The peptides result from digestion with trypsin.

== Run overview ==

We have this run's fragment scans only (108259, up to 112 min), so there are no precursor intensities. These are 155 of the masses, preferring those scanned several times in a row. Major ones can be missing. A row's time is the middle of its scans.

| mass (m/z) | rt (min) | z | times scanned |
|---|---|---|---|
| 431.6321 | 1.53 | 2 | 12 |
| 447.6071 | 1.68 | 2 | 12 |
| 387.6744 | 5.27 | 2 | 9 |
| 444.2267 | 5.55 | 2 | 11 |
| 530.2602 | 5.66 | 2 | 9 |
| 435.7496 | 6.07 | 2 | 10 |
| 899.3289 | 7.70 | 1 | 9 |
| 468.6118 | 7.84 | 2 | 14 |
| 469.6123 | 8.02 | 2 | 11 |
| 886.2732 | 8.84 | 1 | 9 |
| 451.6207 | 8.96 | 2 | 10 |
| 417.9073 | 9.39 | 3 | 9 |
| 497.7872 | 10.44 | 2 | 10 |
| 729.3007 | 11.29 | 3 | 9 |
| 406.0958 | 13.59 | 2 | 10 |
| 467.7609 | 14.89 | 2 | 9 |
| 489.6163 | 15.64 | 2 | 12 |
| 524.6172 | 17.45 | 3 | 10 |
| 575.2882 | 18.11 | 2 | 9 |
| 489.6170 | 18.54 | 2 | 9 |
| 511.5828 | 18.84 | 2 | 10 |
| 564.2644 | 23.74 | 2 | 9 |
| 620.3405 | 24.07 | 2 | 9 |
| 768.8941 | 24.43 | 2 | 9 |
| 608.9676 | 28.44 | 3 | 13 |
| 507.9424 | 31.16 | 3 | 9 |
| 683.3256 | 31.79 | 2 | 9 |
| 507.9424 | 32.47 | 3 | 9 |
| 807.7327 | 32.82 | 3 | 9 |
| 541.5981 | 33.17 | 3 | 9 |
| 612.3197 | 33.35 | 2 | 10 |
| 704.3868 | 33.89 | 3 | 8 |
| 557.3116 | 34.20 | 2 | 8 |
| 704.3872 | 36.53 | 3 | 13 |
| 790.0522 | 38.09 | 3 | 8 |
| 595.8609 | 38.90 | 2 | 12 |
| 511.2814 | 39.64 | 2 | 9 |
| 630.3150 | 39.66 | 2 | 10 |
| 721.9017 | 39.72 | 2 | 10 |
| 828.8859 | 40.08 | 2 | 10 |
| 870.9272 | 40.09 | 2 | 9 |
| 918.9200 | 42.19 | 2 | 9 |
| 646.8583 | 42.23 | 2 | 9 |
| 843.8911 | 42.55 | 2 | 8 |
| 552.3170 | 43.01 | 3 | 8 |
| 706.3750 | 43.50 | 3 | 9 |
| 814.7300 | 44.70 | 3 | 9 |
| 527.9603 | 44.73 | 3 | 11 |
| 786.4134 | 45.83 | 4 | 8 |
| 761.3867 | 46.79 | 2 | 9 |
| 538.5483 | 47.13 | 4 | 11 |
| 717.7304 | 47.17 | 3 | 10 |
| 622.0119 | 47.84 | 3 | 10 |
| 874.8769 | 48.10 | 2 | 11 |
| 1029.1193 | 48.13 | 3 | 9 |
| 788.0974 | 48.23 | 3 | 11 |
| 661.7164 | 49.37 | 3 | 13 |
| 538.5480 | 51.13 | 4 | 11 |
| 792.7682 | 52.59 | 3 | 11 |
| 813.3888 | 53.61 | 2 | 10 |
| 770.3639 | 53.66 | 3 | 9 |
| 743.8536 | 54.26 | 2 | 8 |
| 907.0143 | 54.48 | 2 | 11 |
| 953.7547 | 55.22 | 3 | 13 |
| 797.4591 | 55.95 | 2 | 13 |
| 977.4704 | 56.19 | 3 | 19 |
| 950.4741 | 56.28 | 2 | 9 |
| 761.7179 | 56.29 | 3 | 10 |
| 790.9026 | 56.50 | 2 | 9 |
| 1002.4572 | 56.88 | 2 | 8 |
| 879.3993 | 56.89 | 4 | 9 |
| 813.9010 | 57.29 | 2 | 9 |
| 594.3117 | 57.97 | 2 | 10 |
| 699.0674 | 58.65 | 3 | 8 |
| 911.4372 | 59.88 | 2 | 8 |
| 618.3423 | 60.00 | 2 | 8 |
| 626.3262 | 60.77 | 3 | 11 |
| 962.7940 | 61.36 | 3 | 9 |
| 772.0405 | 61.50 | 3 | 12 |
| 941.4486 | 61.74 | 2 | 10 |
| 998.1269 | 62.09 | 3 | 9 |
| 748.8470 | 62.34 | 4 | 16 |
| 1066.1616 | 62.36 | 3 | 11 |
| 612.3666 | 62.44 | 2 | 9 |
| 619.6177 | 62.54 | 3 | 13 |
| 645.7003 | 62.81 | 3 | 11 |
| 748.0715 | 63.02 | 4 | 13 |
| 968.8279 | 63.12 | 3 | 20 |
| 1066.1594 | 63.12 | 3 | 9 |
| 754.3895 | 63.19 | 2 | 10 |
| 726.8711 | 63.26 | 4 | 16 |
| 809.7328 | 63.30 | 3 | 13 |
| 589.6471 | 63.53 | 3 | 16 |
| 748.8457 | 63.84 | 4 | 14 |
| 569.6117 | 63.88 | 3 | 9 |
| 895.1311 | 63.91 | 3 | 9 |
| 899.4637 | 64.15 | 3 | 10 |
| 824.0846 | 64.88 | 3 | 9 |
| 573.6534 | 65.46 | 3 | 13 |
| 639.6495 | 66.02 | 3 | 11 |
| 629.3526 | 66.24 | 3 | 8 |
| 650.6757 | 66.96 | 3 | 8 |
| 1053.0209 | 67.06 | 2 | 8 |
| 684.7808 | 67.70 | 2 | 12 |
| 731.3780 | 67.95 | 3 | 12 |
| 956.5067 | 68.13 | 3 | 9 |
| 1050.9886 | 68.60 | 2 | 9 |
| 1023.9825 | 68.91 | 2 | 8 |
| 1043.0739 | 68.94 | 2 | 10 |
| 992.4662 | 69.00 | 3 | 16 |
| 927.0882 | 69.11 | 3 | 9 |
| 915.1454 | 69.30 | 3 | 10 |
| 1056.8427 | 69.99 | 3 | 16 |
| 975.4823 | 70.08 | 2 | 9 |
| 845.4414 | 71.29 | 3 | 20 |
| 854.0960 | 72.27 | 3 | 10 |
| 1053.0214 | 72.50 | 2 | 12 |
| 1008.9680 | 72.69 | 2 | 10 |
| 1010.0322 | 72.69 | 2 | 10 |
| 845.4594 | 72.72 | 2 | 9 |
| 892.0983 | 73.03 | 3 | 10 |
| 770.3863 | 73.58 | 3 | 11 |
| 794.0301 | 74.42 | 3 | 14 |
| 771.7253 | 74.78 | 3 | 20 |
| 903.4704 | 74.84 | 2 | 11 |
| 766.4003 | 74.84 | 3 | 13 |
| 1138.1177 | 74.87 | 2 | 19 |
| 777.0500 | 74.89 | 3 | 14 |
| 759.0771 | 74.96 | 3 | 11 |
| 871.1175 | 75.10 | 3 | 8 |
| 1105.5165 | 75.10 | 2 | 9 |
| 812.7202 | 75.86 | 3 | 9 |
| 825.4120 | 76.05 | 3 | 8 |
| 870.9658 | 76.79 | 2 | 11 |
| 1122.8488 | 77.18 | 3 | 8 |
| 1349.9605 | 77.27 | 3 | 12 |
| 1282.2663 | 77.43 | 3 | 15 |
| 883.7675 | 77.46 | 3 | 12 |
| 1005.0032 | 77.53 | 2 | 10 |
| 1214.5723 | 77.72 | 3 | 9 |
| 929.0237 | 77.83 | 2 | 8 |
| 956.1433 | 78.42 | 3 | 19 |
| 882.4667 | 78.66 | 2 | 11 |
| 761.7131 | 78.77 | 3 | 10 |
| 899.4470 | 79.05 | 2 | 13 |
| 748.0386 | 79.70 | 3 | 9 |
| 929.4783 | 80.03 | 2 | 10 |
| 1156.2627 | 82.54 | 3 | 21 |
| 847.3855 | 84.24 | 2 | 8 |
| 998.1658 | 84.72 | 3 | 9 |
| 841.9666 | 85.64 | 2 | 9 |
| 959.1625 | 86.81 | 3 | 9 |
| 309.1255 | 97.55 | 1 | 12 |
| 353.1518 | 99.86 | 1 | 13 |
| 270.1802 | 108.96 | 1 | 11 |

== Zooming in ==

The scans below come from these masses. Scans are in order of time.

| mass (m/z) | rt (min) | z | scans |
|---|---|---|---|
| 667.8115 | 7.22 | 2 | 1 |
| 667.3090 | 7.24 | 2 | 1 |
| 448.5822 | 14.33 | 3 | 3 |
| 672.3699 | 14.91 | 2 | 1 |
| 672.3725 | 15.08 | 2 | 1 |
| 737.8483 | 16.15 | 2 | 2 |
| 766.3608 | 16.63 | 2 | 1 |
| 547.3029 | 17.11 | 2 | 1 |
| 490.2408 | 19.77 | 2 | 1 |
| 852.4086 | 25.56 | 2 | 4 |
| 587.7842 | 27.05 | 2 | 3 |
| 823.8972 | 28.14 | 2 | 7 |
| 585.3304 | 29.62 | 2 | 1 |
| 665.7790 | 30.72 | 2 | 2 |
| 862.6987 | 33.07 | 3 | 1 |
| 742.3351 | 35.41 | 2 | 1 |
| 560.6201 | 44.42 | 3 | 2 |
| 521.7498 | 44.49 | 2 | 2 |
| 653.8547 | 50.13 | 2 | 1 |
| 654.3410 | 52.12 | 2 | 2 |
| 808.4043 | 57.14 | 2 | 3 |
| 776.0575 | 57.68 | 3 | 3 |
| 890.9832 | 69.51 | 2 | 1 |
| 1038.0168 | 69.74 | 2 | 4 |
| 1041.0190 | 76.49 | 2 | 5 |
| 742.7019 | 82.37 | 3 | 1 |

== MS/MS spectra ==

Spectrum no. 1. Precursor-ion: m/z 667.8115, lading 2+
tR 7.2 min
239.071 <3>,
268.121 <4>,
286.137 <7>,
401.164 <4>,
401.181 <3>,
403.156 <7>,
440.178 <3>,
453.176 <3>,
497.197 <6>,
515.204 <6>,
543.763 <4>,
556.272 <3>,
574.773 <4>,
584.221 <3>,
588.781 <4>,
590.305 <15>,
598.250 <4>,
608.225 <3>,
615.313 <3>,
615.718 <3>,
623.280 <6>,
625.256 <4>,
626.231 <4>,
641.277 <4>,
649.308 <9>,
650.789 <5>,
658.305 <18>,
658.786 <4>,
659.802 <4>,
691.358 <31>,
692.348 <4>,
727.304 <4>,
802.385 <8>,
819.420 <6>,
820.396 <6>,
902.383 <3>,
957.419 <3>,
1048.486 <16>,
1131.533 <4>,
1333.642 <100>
Ions assigned: y7 at 691.358; precursor-H2O 2+ at 658.305; y10 at 1048.486; y6 at 590.305; y8-NH3 at 802.385; b3 at 286.137; b5-H2O at 497.197; b5 at 515.204; y8 at 819.420; b4 at 401.164; precursor-NH3 2+ at 658.786; b6-NH3 at 626.231; b6-H2O at 625.256
Proposed peptides:
#1 EGVDNQTGGSIEK via the M+1 peak: fairly high

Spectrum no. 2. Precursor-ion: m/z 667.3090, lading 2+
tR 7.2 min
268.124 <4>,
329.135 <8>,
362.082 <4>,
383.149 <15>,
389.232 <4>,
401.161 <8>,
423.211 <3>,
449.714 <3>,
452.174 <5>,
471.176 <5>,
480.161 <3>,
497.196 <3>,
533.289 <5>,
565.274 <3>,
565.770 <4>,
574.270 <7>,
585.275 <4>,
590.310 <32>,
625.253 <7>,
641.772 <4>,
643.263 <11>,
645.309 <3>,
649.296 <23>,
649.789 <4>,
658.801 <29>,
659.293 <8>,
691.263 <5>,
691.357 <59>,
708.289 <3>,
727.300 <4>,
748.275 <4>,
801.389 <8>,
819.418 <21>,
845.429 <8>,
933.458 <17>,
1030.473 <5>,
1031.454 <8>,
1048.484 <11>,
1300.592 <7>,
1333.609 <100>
Ions assigned: precursor at 1333.609; y7 at 691.357; y6 at 590.310; precursor-NH3 2+ at 658.801; y8 at 819.418; y9 at 933.458; b4-H2O at 383.149; b6 at 643.263; y10 at 1048.484; y10-NH3 at 1031.454; b4 at 401.161; b6-H2O at 625.253; y5 at 533.289; y10-H2O at 1030.473; b3-H2O at 268.124; y11-NH3 2+ at 565.770; y3 at 389.232; y11-H2O 2+ at 565.274; b5-H2O at 497.196
Proposed peptides:
#1 EGVDNQTGGSIEK: high

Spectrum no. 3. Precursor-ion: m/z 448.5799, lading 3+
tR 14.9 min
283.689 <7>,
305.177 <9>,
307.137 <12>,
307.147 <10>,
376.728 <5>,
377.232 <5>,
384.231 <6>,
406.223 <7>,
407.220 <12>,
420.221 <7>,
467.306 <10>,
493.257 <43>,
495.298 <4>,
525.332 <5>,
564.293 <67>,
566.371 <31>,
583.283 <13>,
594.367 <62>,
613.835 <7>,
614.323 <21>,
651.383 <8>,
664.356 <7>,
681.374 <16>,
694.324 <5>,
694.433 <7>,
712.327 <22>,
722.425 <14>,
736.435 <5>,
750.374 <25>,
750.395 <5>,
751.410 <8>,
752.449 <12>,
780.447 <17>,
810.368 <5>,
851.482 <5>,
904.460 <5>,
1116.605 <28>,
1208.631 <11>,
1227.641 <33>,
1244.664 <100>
Ions assigned: y11 at 1244.664; y6 at 564.293; b5 at 594.367; y5 at 493.257; y11-NH3 at 1227.641; a5 at 566.371; y10 at 1116.605; y7 at 750.374; y11-NH3 2+ at 614.323; b6 at 780.447; a6 at 752.449; y3 at 305.177; y11-H2O 2+ at 613.835; y4 at 406.223; b3 at 384.231; b7 at 851.482; int(QRPL) at 495.298
Proposed peptides:
#1 VQRPLWASTGTK: high

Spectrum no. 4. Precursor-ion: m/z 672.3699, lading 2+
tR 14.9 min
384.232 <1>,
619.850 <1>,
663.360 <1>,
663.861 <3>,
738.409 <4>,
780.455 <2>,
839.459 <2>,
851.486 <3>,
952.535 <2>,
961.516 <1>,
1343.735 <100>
The same neutral mass as scan 3, at another charge and at about the same time. Shared peaks include that scan's b3, b6 and b7.
Ions assigned: precursor at 1343.735; precursor-NH3 2+ at 663.861; b7 at 851.486; b6 at 780.455; precursor-H2O 2+ at 663.360; b3 at 384.232
Proposed peptides:
#1 VQRPLWASTGTK: fairly high

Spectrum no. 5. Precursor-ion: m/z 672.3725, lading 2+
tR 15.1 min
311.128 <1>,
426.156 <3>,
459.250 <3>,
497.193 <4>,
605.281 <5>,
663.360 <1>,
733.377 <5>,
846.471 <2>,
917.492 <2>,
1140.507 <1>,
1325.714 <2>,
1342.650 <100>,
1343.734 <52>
Ions assigned: precursor at 1343.734; precursor-H2O 2+ at 663.360
Proposed peptides:
#1 VQRPLWASTGTK: low

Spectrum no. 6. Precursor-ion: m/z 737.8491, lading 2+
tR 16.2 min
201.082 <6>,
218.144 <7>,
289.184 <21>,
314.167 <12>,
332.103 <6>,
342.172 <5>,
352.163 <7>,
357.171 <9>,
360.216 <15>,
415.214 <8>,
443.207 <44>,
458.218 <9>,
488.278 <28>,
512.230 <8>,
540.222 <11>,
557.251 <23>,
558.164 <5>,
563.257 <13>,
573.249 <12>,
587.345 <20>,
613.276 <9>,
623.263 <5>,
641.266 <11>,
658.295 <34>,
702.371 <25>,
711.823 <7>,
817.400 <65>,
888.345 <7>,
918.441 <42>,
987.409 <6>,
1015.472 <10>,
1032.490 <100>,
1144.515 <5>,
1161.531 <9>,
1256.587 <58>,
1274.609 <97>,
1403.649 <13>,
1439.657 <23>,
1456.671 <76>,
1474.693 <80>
Ions assigned: y10 at 1032.490; y12 at 1274.609; precursor at 1474.693; y8 at 817.400; y12-H2O at 1256.587; b4 at 443.207; y9 at 918.441; b6 at 658.295; y5 at 488.278; y7 at 702.371; b5 at 557.251; y3 at 289.184; y6 at 587.345; y4 at 360.216; y13 at 1403.649; b3 at 314.167; b5-NH3 at 540.222; b6-NH3 at 641.266; y11 at 1161.531; int(LENT) at 458.218; int(LEN) at 357.171; a4 at 415.214; y2 at 218.144; b8 at 888.345; int(TDD) at 332.103; b9 at 987.409; b2 at 201.082; int(QAAA) at 342.172
Proposed peptides:
#1 AELENTDDVQAAAK: high

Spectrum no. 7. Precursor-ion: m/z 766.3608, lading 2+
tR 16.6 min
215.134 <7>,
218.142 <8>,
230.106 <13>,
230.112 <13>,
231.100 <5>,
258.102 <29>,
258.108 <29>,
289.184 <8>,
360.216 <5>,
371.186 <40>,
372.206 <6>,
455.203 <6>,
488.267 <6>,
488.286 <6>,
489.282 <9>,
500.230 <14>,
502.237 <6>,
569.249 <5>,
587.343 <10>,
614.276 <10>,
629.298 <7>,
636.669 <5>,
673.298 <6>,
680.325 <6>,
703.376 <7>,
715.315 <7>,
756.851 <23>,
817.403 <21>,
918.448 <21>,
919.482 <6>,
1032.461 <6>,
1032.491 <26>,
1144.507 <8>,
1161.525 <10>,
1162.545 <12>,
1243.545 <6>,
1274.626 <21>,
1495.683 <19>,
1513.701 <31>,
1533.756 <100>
Relative to scan 6, this peptide measures about 57.02 Da heavier. The peaks in common include scan 6's y3, y5, y6, y8, y9, y10, y11 and y12. Shifted by that mass: that scan's b2 to 258.108, b3 to 371.186, b4 to 500.230, b5 to 614.276, b6 to 715.315.
Ions assigned: b3 at 371.186; b2 at 258.108; y10 at 1032.491; y8 at 817.403; y9 at 918.448; y12 at 1274.626; b4 at 500.230; a2 at 230.112; b5 at 614.276; y6 at 587.343; y11 at 1161.525; y11-NH3 at 1144.507; y3 at 289.184; y12-NH3 2+ at 629.298; b6 at 715.315; b11 at 1243.545; y5 at 488.286
Proposed peptides:
#1 [Carbamidomethyl]-AELENTDDVQAAAK: medium

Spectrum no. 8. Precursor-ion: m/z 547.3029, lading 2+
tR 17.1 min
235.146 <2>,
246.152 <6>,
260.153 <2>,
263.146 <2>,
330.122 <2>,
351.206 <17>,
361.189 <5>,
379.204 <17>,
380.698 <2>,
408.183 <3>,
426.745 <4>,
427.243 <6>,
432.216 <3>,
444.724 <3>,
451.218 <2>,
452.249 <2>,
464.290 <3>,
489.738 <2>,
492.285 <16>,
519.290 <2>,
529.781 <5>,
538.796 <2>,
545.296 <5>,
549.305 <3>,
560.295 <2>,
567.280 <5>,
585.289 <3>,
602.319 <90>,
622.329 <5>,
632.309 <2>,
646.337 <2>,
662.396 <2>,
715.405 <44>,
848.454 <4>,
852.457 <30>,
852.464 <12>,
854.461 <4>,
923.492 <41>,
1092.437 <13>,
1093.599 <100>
Ions assigned: precursor at 1093.599; y6 at 602.319; y7 at 715.405; y9 at 923.492; b4 at 379.204; b8-H2O 2+ at 351.206; b5 at 492.285; y8 at 852.464; y2 at 246.152; b4-H2O at 361.189; y5 at 545.296; b9 at 848.454; y8 2+ at 426.745; y6-NH3 at 585.289; y4 at 432.216; a5 at 464.290; b6 at 549.305; b7 at 662.396; precursor-NH3 2+ at 538.796
Proposed peptides:
#1 GIAHIGIGEAR: high

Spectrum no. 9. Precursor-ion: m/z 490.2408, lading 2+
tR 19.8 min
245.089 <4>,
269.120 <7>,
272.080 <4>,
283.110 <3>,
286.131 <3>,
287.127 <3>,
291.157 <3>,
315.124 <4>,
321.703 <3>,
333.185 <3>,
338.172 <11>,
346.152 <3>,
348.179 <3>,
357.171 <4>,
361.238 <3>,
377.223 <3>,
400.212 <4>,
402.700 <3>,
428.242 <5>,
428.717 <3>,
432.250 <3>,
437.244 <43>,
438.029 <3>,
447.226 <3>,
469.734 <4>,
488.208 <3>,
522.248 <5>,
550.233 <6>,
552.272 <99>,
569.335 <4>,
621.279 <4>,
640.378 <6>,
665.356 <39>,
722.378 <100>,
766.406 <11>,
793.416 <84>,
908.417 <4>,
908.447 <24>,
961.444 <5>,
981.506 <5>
Ions assigned: y6 at 722.378; y4 at 552.272; y7 at 793.416; y3 at 437.244; y5 at 665.356; y8 at 908.447; b4 at 315.124; y5 2+ at 333.185
Proposed peptides:
#1 ADAGLDVYR: high

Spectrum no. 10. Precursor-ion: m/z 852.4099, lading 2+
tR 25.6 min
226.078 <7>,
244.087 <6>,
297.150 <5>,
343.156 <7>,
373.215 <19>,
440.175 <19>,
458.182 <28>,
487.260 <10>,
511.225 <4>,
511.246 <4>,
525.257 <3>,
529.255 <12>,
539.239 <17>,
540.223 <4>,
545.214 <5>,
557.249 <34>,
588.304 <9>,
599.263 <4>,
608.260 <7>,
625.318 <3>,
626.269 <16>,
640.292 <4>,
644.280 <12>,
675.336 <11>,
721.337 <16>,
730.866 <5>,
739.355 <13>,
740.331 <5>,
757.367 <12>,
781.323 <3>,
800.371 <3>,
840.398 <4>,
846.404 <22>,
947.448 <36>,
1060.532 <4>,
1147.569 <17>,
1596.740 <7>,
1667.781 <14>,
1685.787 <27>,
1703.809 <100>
Ions assigned: precursor at 1703.809; y9 at 947.448; b5 at 557.249; b4 at 458.182; y8 at 846.404; y3 at 373.215; b4-H2O at 440.175; b5-H2O at 539.239; y11 at 1147.569; b6-H2O at 626.269; b7-H2O at 739.355; b6 at 644.280; b7 at 757.367; a5 at 529.255; y6 at 675.336; y4 at 487.260; y5 at 588.304; b3 at 343.156; b2-H2O at 226.078; b2 at 244.087; y14 2+ at 730.866; y10 at 1060.532; b8-H2O at 840.398
Proposed peptides:
#1 [Carbamidomethyl]-EGVDVSITGNSTNPTR: medium
#2 E[Carbamidomethyl]GVDVSITGNSTNPTR: very low

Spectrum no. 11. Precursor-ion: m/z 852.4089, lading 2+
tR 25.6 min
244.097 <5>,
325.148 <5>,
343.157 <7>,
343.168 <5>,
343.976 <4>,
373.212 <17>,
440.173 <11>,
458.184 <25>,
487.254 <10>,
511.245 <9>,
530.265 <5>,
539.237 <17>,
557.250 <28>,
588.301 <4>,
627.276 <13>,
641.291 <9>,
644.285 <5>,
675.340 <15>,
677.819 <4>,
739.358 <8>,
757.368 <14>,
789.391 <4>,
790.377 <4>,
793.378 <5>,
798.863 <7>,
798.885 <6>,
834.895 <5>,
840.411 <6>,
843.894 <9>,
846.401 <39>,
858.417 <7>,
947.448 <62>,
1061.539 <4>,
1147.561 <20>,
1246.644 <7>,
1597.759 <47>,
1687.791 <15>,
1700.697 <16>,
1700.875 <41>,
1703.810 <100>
Ions assigned: precursor at 1703.810; y9 at 947.448; y8 at 846.401; b5 at 557.250; b4 at 458.184; y11 at 1147.561; y3 at 373.212; b5-H2O at 539.237; y6 at 675.340; b7 at 757.368; b4-H2O at 440.173; y4 at 487.254; precursor-NH3 2+ at 843.894; b7-H2O at 739.358; b3 at 343.157; y12 at 1246.644; b8 at 858.417; b8-H2O at 840.411; b6 at 644.285; b3-H2O at 325.148; b2 at 244.097; y5 at 588.301; y7 at 789.391
Proposed peptides:
#1 [Carbamidomethyl]-EGVDVSITGNSTNPTR: low
#2 E[Carbamidomethyl]GVDVSITGNSTNPTR: very low

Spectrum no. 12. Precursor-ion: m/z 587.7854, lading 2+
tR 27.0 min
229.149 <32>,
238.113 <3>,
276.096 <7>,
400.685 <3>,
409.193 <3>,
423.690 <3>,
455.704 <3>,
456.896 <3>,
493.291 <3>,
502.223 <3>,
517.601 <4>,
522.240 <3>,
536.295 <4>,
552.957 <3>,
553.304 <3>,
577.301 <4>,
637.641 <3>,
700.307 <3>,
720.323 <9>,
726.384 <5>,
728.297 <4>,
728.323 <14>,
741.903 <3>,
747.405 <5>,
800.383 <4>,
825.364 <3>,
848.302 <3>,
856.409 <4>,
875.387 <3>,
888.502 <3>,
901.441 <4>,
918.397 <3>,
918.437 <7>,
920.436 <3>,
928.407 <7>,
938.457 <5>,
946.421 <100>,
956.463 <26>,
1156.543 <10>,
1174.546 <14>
Ions assigned: b8 at 946.421; y8 at 956.463; b6 at 720.323; b8-H2O at 928.407; y8-H2O at 938.457; b9 2+ at 522.240; int(TERD) at 502.223; b7 2+ at 409.193
Proposed peptides:
#1 AFTERDPEPI: high

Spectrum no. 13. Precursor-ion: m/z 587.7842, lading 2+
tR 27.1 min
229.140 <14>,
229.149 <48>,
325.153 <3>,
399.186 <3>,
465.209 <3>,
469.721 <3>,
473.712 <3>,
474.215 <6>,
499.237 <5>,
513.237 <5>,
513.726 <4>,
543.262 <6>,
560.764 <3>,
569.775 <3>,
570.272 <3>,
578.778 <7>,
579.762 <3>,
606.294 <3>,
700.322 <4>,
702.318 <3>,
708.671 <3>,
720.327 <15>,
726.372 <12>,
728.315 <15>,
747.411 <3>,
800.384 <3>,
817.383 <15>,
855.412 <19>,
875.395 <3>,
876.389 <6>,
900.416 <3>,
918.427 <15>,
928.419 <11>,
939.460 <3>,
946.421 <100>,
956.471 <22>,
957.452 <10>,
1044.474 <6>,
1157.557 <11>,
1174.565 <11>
The same precursor as scan 12 and at about the same time. Recurring here: scan 12's b6, b8 and y8.
Ions assigned: b8 at 946.421; y2 at 229.149; y8 at 956.471; y7 at 855.412; a8 at 918.427; b6 at 720.327; b7 at 817.383; y6 at 726.372; b8-H2O at 928.419; precursor at 1174.565; precursor-H2O 2+ at 578.778; y9-H2O 2+ at 543.262; b9-H2O 2+ at 513.237; b9-NH3 2+ at 513.726; y5 at 570.272; y8-H2O 2+ at 469.721; b6-H2O at 702.318; b8 2+ at 473.712; b8-NH3 2+ at 465.209
Proposed peptides:
#1 AFTERDPEPI: high

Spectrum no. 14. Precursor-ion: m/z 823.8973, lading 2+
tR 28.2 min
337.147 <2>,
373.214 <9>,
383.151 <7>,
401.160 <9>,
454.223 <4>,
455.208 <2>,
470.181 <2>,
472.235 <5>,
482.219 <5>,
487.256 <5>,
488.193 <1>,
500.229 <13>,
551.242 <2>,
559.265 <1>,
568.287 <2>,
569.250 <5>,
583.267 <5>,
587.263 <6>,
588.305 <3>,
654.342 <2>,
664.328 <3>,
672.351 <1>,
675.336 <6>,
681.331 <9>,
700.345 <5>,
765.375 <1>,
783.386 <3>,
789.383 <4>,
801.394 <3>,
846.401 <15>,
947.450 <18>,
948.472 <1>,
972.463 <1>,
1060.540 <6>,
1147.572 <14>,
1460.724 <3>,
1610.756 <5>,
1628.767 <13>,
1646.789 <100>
Ions assigned: precursor at 1646.789; y9 at 947.450; y8 at 846.401; y11 at 1147.572; b5 at 500.229; b4 at 401.160; y13 2+ at 681.331; y3 at 373.214; b4-H2O at 383.151; y10 at 1060.540; y6 at 675.336; b6 at 587.263; a5 at 472.235; b7 at 700.345; b6-H2O at 569.250; y4 at 487.256; b5-H2O at 482.219; y7 at 789.383; b8-H2O at 783.386; y14 at 1460.724; b8 at 801.394; y5 at 588.305; a7 at 672.351; a6 at 559.265; b10 at 972.463
Proposed peptides:
#1 EGVDVSITGNSTNPTR: high

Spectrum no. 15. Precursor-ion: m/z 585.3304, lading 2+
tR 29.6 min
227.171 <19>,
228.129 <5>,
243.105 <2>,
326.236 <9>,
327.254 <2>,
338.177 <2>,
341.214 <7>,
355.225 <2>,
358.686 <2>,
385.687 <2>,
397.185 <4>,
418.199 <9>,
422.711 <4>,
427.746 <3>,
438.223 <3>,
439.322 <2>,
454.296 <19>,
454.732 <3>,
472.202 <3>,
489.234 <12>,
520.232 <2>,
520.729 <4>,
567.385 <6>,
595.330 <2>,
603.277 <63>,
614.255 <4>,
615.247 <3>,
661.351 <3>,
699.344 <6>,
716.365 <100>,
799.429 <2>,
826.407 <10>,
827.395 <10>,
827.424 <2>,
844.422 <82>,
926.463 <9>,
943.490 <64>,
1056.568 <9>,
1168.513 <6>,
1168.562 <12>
Ions assigned: y6 at 716.365; y7 at 844.422; y8 at 943.490; y5 at 603.277; b2 at 227.171; b4 at 454.296; y4 at 489.234; y7-NH3 at 827.395; y7-H2O at 826.407; b3 at 326.236; y3 at 418.199; y8-NH3 at 926.463; y9 at 1056.568; int(LVQ) at 341.214; b5 at 567.385; y6-NH3 at 699.344; y7 2+ at 422.711; y4-NH3 at 472.202; y6 2+ at 358.686
Proposed peptides:
#1 ILVQLNANER: high

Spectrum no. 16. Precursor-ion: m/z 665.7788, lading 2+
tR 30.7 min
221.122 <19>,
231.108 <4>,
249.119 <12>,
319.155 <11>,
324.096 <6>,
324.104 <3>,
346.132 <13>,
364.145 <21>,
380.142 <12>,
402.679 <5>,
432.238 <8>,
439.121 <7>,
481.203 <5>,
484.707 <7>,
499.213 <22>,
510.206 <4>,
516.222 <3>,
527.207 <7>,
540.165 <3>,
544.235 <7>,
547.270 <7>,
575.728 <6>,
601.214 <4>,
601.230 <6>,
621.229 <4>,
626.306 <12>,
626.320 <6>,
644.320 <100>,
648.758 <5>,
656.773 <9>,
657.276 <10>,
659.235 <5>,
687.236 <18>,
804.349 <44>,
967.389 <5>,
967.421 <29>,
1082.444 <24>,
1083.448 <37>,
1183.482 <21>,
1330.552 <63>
Ions assigned: y6 at 644.320; precursor at 1330.552; y7 at 804.349; y8 at 967.421; y9 at 1082.444; a4 at 499.213; y10 at 1183.482; b3 at 364.145; a2 at 221.122; b5 at 687.236; b3-H2O at 346.132; b2 at 249.119; int(TDY) at 380.142; y3 at 319.155; precursor-NH3 2+ at 657.276; precursor-H2O 2+ at 656.773; y4 at 432.238; int(DYC[Carbamidomethyl]) at 439.121; y5 at 547.270; b4 at 527.207; int(YC[Carbamidomethyl]) at 324.096; y6-H2O at 626.320; y7 2+ at 402.679; b2-H2O at 231.108
Proposed peptides:
#1 FTDYC[Carbamidomethyl]PDLDGK: high

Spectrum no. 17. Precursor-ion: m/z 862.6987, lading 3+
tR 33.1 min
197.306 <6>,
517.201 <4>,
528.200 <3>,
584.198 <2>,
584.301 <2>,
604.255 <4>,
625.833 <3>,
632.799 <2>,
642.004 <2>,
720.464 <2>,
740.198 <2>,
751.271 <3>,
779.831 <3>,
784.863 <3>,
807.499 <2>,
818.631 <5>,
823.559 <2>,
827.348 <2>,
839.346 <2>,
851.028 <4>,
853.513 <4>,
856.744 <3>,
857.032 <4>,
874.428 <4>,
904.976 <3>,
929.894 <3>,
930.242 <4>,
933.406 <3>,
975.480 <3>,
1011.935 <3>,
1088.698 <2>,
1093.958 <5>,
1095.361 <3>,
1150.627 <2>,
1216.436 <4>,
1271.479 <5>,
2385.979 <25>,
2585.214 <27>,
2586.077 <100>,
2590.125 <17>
Ions assigned: no assignments
Proposed peptides: no peptide assigned

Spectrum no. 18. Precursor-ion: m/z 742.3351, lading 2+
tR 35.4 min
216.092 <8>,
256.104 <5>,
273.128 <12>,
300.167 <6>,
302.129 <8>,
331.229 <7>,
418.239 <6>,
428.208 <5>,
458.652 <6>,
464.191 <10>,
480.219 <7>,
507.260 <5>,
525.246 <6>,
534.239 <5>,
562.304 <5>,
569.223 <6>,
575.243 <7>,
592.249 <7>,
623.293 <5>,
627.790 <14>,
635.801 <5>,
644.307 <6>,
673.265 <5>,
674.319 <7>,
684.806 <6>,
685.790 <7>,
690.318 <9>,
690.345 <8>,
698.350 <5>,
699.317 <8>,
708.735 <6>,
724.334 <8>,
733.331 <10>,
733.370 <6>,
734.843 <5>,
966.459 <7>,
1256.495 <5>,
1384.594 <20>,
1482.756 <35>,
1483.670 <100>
Ions assigned: precursor at 1483.670; y12 at 1384.594; precursor-H2O 2+ at 733.331; b6 at 575.243; y8 at 966.459; y9-H2O 2+ at 525.246
Proposed peptides:
#1 VMEGTGFSEEELR: fairly high

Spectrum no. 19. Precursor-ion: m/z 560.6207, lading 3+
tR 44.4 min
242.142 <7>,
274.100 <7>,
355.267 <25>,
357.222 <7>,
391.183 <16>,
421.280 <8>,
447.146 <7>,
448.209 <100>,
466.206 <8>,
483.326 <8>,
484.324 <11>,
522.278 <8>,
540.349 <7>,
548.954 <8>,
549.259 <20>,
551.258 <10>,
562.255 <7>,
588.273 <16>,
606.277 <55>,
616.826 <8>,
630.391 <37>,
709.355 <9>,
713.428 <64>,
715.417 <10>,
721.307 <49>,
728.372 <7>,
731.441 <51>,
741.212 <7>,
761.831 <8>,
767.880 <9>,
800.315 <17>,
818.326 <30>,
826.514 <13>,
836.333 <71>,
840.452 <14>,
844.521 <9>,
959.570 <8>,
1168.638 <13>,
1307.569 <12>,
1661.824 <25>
Ions assigned: y4 at 448.209; y8 at 836.333; b6-H2O at 713.428; y6 at 606.277; b6 at 731.441; y7 at 721.307; b5 at 630.391; y8-H2O at 818.326; b3 at 355.267; y5 at 549.259; y6-H2O at 588.273; b7-H2O at 826.514; y12-H2O at 1307.569; b7 at 844.521; b11 2+ at 616.826; y9-H2O 2+ at 466.206; b4 at 483.326; int(DGT) at 274.100; b6-H2O 2+ at 357.222
Proposed peptides:
#1 KLLQFTLDDGTGTDR: high

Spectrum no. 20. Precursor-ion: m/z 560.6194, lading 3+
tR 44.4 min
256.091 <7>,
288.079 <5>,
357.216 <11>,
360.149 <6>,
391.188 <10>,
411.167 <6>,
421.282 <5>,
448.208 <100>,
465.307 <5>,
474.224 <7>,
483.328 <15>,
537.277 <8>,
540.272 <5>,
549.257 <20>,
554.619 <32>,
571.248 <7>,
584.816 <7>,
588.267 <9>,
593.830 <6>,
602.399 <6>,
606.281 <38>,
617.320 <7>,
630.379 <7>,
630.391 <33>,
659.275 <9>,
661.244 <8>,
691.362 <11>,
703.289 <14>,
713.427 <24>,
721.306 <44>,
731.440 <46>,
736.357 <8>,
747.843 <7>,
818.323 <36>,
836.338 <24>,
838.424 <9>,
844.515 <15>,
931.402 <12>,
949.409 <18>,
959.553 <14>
The same precursor as scan 19 and at about the same time. The peaks in common include scan 19's b5, b6, b7, y4, y5, y6, y7 and y8.
Ions assigned: y4 at 448.208; b6 at 731.440; y7 at 721.306; y6 at 606.281; y8-H2O at 818.323; b5 at 630.391; precursor-H2O 3+ at 554.619; y8 at 836.338; b6-H2O at 713.427; y5 at 549.257; y9 at 949.409; b7 at 844.515; b4 at 483.328; y7-H2O at 703.289; b8 at 959.553; y9-H2O at 931.402; b6-H2O 2+ at 357.216; y3 at 391.188; y6-H2O at 588.267; a5 at 602.399; int(DDG) at 288.079; b4-H2O at 465.307
Proposed peptides:
#1 KLLQFTLDDGTGTDR: high

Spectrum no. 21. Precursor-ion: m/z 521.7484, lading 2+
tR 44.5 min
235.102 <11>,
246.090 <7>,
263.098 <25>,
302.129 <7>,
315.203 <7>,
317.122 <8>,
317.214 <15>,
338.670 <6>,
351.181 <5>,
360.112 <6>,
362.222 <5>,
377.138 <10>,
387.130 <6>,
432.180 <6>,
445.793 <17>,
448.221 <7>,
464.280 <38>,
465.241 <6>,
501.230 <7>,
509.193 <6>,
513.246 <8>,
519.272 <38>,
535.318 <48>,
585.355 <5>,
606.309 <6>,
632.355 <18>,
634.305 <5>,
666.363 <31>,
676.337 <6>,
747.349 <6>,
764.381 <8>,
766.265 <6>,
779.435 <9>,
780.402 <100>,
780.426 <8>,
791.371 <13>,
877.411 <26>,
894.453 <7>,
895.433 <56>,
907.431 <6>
Ions assigned: y7 at 780.402; y8 at 895.433; y5 at 535.318; y4 at 464.280; y6 at 666.363; y8-H2O at 877.411; b2 at 263.098; y3 at 317.214; a2 at 235.102; b3 at 377.138; precursor-NH3 2+ at 513.246; int(NMA) at 317.122; y8 2+ at 448.221; int(NM) at 246.090; b7-NH3 at 766.265; b3-NH3 at 360.112
Proposed peptides:
#1 FDNMAFGLK: high

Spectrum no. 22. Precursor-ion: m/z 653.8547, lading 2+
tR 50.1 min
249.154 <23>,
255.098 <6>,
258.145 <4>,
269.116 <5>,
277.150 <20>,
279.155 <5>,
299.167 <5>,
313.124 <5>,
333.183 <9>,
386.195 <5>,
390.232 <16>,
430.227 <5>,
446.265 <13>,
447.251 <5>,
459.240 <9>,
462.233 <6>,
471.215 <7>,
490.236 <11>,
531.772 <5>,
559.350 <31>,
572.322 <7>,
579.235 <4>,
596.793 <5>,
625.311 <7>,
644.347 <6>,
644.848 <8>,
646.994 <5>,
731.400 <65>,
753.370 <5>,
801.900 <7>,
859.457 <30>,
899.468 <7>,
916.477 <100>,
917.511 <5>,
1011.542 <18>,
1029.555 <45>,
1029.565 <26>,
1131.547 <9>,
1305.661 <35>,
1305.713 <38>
Ions assigned: y9 at 916.477; y7 at 731.400; y5 at 559.350; y8 at 859.457; y10 at 1029.565; a2 at 249.154; b2 at 277.150; y10-H2O at 1011.542; b3 at 390.232; y4 at 446.265; y3 at 333.183; precursor-NH3 2+ at 644.848; y9-NH3 at 899.468; precursor-H2O 2+ at 644.347; int(IGQ) at 299.167; b4 at 447.251; y8 2+ at 430.227
Proposed peptides:
#1 YIIGQGDLLTGR via the M+1 peak: high

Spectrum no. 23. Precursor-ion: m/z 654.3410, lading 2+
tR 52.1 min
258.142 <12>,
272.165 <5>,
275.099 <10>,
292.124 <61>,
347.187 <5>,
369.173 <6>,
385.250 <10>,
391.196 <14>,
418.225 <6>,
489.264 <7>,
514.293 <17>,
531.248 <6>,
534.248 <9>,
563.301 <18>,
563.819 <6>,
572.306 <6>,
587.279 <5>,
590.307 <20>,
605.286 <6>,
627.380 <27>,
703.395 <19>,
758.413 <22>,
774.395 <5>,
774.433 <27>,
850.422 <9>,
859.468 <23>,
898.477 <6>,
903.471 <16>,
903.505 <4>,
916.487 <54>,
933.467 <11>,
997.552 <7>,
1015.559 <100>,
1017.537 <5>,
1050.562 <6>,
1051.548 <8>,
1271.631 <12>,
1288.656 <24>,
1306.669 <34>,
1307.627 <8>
Ions assigned: y8 at 774.433; y6 at 590.307; y7 at 703.395; y9 at 903.471; b3 at 258.142; b5 at 534.248; y5 at 489.264; y4 at 418.225; y6-H2O at 572.306; b6 at 605.286; b6-H2O at 587.279; y3 at 347.187
Proposed peptides:
#1 SAVFEALTAAAEK: high

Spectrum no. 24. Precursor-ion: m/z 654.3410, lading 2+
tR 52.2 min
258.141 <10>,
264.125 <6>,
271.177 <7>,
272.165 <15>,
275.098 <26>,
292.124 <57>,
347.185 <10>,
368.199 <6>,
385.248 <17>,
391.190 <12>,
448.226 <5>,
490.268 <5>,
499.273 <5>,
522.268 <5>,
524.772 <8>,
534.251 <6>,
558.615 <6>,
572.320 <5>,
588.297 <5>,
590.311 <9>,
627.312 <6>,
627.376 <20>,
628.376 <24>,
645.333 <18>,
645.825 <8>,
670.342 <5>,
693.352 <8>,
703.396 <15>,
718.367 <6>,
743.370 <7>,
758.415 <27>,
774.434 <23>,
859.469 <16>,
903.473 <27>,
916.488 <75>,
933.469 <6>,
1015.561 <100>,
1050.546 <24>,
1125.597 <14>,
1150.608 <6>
The same precursor as scan 23 and at about the same time. Recurring here: that scan's b3, b5, y3, y6, y7, y8 and y9.
Ions assigned: y9 at 903.473; y10 at 1050.546; y8 at 774.434; precursor-H2O 2+ at 645.333; y7 at 703.396; y3 at 347.185; b3 at 258.141; y6 at 590.311; precursor-NH3 2+ at 645.825; b5 at 534.251; b7 at 718.367
Proposed peptides:
#1 SAVFEALTAAAEK: fairly high

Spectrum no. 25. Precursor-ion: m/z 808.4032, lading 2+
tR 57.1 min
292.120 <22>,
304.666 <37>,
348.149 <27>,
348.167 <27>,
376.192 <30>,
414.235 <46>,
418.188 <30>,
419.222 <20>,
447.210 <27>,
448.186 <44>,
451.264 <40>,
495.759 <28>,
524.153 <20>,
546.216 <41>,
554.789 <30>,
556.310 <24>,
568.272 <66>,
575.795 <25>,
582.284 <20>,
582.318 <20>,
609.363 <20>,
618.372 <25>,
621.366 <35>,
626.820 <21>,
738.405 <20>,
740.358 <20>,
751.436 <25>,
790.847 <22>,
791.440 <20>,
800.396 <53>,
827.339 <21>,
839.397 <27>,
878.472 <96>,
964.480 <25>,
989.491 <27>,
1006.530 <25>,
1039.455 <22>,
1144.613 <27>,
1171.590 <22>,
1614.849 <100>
Ions assigned: y7 at 878.472; y3 at 451.264; y5 at 621.366; b3 at 348.149; y8-NH3 at 989.491; y8 at 1006.530
Proposed peptides:
#1 AFEVYQEQIGYLR: fairly high

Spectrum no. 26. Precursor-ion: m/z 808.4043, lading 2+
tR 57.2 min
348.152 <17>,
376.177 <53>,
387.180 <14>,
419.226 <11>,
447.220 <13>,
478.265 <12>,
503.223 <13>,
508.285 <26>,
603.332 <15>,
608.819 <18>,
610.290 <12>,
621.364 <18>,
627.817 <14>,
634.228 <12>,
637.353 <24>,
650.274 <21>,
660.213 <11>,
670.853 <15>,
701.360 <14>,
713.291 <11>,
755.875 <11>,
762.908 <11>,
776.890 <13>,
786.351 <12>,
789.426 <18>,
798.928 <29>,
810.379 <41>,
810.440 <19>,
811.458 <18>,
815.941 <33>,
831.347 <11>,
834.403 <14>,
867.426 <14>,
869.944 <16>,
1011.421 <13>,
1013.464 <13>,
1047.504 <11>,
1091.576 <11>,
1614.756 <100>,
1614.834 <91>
Ions assigned: y4 at 508.285; y5 at 621.364; b3 at 348.152; b4 at 447.220; b5 at 610.290; a4 at 419.226
Proposed peptides:
#1 AFEVYQEQIGYLR: fairly high

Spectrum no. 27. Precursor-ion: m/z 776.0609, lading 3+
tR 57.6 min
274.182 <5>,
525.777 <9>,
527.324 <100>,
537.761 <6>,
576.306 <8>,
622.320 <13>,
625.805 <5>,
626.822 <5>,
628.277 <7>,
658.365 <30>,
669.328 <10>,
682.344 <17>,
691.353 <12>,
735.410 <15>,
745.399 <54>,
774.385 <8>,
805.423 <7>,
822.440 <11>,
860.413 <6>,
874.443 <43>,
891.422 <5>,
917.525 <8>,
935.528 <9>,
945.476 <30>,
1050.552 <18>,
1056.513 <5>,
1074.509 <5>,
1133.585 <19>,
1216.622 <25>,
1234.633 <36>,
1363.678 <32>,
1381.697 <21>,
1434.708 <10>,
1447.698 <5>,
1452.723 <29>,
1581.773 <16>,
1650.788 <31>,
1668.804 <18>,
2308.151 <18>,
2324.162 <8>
Ions assigned: y5 at 527.324; y7 at 745.399; y8 at 874.443; b12-H2O at 1234.633; b13-H2O at 1363.678; b16-H2O at 1650.788; y6 at 658.365; y9 at 945.476; b14 at 1452.723; b13 at 1381.697; b11-H2O at 1133.585; b10 at 1050.552; b16 at 1668.804; b13-H2O 2+ at 682.344; b15 at 1581.773; b7 at 735.410; b6 at 622.320; b13 2+ at 691.353; b8 at 822.440; b14-H2O at 1434.708; b9 at 935.528; b10 2+ at 525.777; b11 2+ at 576.306; b9-H2O at 917.525; b8-NH3 at 805.423; y10 2+ at 537.761; y10-H2O at 1056.513; b12 2+ at 626.822; b17-H2O 2+ at 891.422; y2 at 274.182; y10 at 1074.509
Proposed peptides:
#1 VSHANILSIDTTEAESMPGVVR: high

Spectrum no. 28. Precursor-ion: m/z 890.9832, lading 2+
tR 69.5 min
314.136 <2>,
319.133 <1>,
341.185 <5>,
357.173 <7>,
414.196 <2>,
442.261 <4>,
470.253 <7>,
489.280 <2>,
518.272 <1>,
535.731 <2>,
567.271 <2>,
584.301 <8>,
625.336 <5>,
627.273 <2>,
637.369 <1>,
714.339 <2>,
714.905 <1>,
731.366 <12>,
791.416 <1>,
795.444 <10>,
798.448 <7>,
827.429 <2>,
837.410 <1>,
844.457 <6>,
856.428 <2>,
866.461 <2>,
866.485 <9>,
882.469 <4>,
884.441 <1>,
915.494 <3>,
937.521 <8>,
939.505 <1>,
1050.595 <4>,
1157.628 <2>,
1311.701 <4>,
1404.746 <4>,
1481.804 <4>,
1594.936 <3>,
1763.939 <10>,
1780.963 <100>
Ions assigned: precursor at 1780.963; b7 at 731.366; y8 at 795.444; y9 at 866.485; y10 at 937.521; b6 at 584.301; b4 at 357.173; b5 at 470.253; b8 at 844.457; y6 at 625.336; y3 at 341.185; precursor-NH3 2+ at 882.469; y13 at 1311.701; a5 at 442.261; y15 at 1481.804; y11 at 1050.595; b9 at 915.494; y16 at 1594.936; b7-NH3 at 714.339; b8-NH3 at 827.429; b6-NH3 at 567.271
Proposed peptides:
#1 ADLGINFLAAGIGNIHGK: high

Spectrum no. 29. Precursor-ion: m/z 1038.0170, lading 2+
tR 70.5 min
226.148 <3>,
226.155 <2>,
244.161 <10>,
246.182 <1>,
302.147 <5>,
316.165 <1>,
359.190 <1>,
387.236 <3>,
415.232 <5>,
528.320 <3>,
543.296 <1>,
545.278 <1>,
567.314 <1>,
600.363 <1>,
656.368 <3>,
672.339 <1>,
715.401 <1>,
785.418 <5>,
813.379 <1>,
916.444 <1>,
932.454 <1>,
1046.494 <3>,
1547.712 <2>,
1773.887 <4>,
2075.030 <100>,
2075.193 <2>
Ions assigned: y2 at 244.161; b4 at 415.232; b3 at 302.147; y15 at 1773.887; b5 at 528.320; y9 at 1046.494; y2-H2O at 226.155; y8 at 932.454; b16 2+ at 916.444; y5 at 600.363; y3 at 359.190; y6 at 715.401; b12-NH3 2+ at 672.339
Proposed peptides:
#1 MAVIIKELMNGC[Carbamidomethyl]DKLDPK: fairly high

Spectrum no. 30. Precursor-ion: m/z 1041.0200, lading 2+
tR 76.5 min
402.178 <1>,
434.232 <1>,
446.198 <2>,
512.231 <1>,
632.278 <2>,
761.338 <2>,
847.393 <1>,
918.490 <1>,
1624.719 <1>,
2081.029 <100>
Ions assigned: precursor at 2081.029; b4 at 446.198; b5 at 632.278
Proposed peptides:
#1 YPANWQGLSFETLDAIQK: low

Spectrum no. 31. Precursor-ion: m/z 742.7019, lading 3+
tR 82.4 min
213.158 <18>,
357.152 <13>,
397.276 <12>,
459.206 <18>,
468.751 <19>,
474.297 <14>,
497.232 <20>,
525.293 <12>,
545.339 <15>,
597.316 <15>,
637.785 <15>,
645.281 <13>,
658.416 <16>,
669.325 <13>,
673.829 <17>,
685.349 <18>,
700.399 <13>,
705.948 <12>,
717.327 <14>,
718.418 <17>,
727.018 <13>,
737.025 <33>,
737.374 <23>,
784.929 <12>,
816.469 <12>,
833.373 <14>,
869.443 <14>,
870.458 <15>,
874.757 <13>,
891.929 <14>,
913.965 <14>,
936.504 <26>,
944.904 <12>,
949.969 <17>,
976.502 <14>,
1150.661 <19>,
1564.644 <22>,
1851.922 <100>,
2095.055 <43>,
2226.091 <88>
Ions assigned: y17 at 1851.922; precursor at 2226.091; y20 at 2095.055; precursor-NH3 3+ at 737.025; y9 at 936.504; y9 2+ at 468.751; y11 at 1150.661; int(DTIE) at 459.206; y7 at 658.416; y6 at 545.339; y16 2+ at 869.443; y5 at 474.297; b4-H2O at 357.152; y10 2+ at 525.293
Proposed peptides:
#1 MGSVNDTIEETIDYLAAAGKK: fairly high

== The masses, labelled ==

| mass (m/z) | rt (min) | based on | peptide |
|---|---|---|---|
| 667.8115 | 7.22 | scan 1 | EGVDNQTGGSIEK via the M+1 peak |
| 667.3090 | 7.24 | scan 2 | EGVDNQTGGSIEK |
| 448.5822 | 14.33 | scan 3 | VQRPLWASTGTK |
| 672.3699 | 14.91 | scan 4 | VQRPLWASTGTK |
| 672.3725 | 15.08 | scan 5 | VQRPLWASTGTK (uncertain) |
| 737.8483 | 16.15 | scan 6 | AELENTDDVQAAAK |
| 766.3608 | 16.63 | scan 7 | [Carbamidomethyl]-AELENTDDVQAAAK (uncertain) |
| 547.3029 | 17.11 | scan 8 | GIAHIGIGEAR |
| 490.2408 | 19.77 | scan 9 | ADAGLDVYR |
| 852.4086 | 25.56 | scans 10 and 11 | [Carbamidomethyl]-EGVDVSITGNSTNPTR (uncertain) |
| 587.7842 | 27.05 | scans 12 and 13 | AFTERDPEPI |
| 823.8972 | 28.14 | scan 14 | EGVDVSITGNSTNPTR |
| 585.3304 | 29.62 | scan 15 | ILVQLNANER |
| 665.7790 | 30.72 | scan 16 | FTDYC[Carbamidomethyl]PDLDGK |
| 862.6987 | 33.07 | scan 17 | no label |
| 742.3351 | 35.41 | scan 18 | VMEGTGFSEEELR |
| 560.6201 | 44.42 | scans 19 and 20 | KLLQFTLDDGTGTDR |
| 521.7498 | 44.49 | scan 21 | FDNMAFGLK |
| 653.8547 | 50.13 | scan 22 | YIIGQGDLLTGR via the M+1 peak |
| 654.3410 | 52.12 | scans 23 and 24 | SAVFEALTAAAEK |
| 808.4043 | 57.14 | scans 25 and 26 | AFEVYQEQIGYLR |
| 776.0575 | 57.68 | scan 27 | VSHANILSIDTTEAESMPGVVR |
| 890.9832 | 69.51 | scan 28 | ADLGINFLAAGIGNIHGK |
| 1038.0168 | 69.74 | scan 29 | MAVIIKELMNGC[Carbamidomethyl]DKLDPK |
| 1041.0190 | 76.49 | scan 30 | YPANWQGLSFETLDAIQK (uncertain) |
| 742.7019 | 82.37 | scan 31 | MGSVNDTIEETIDYLAAAGKK |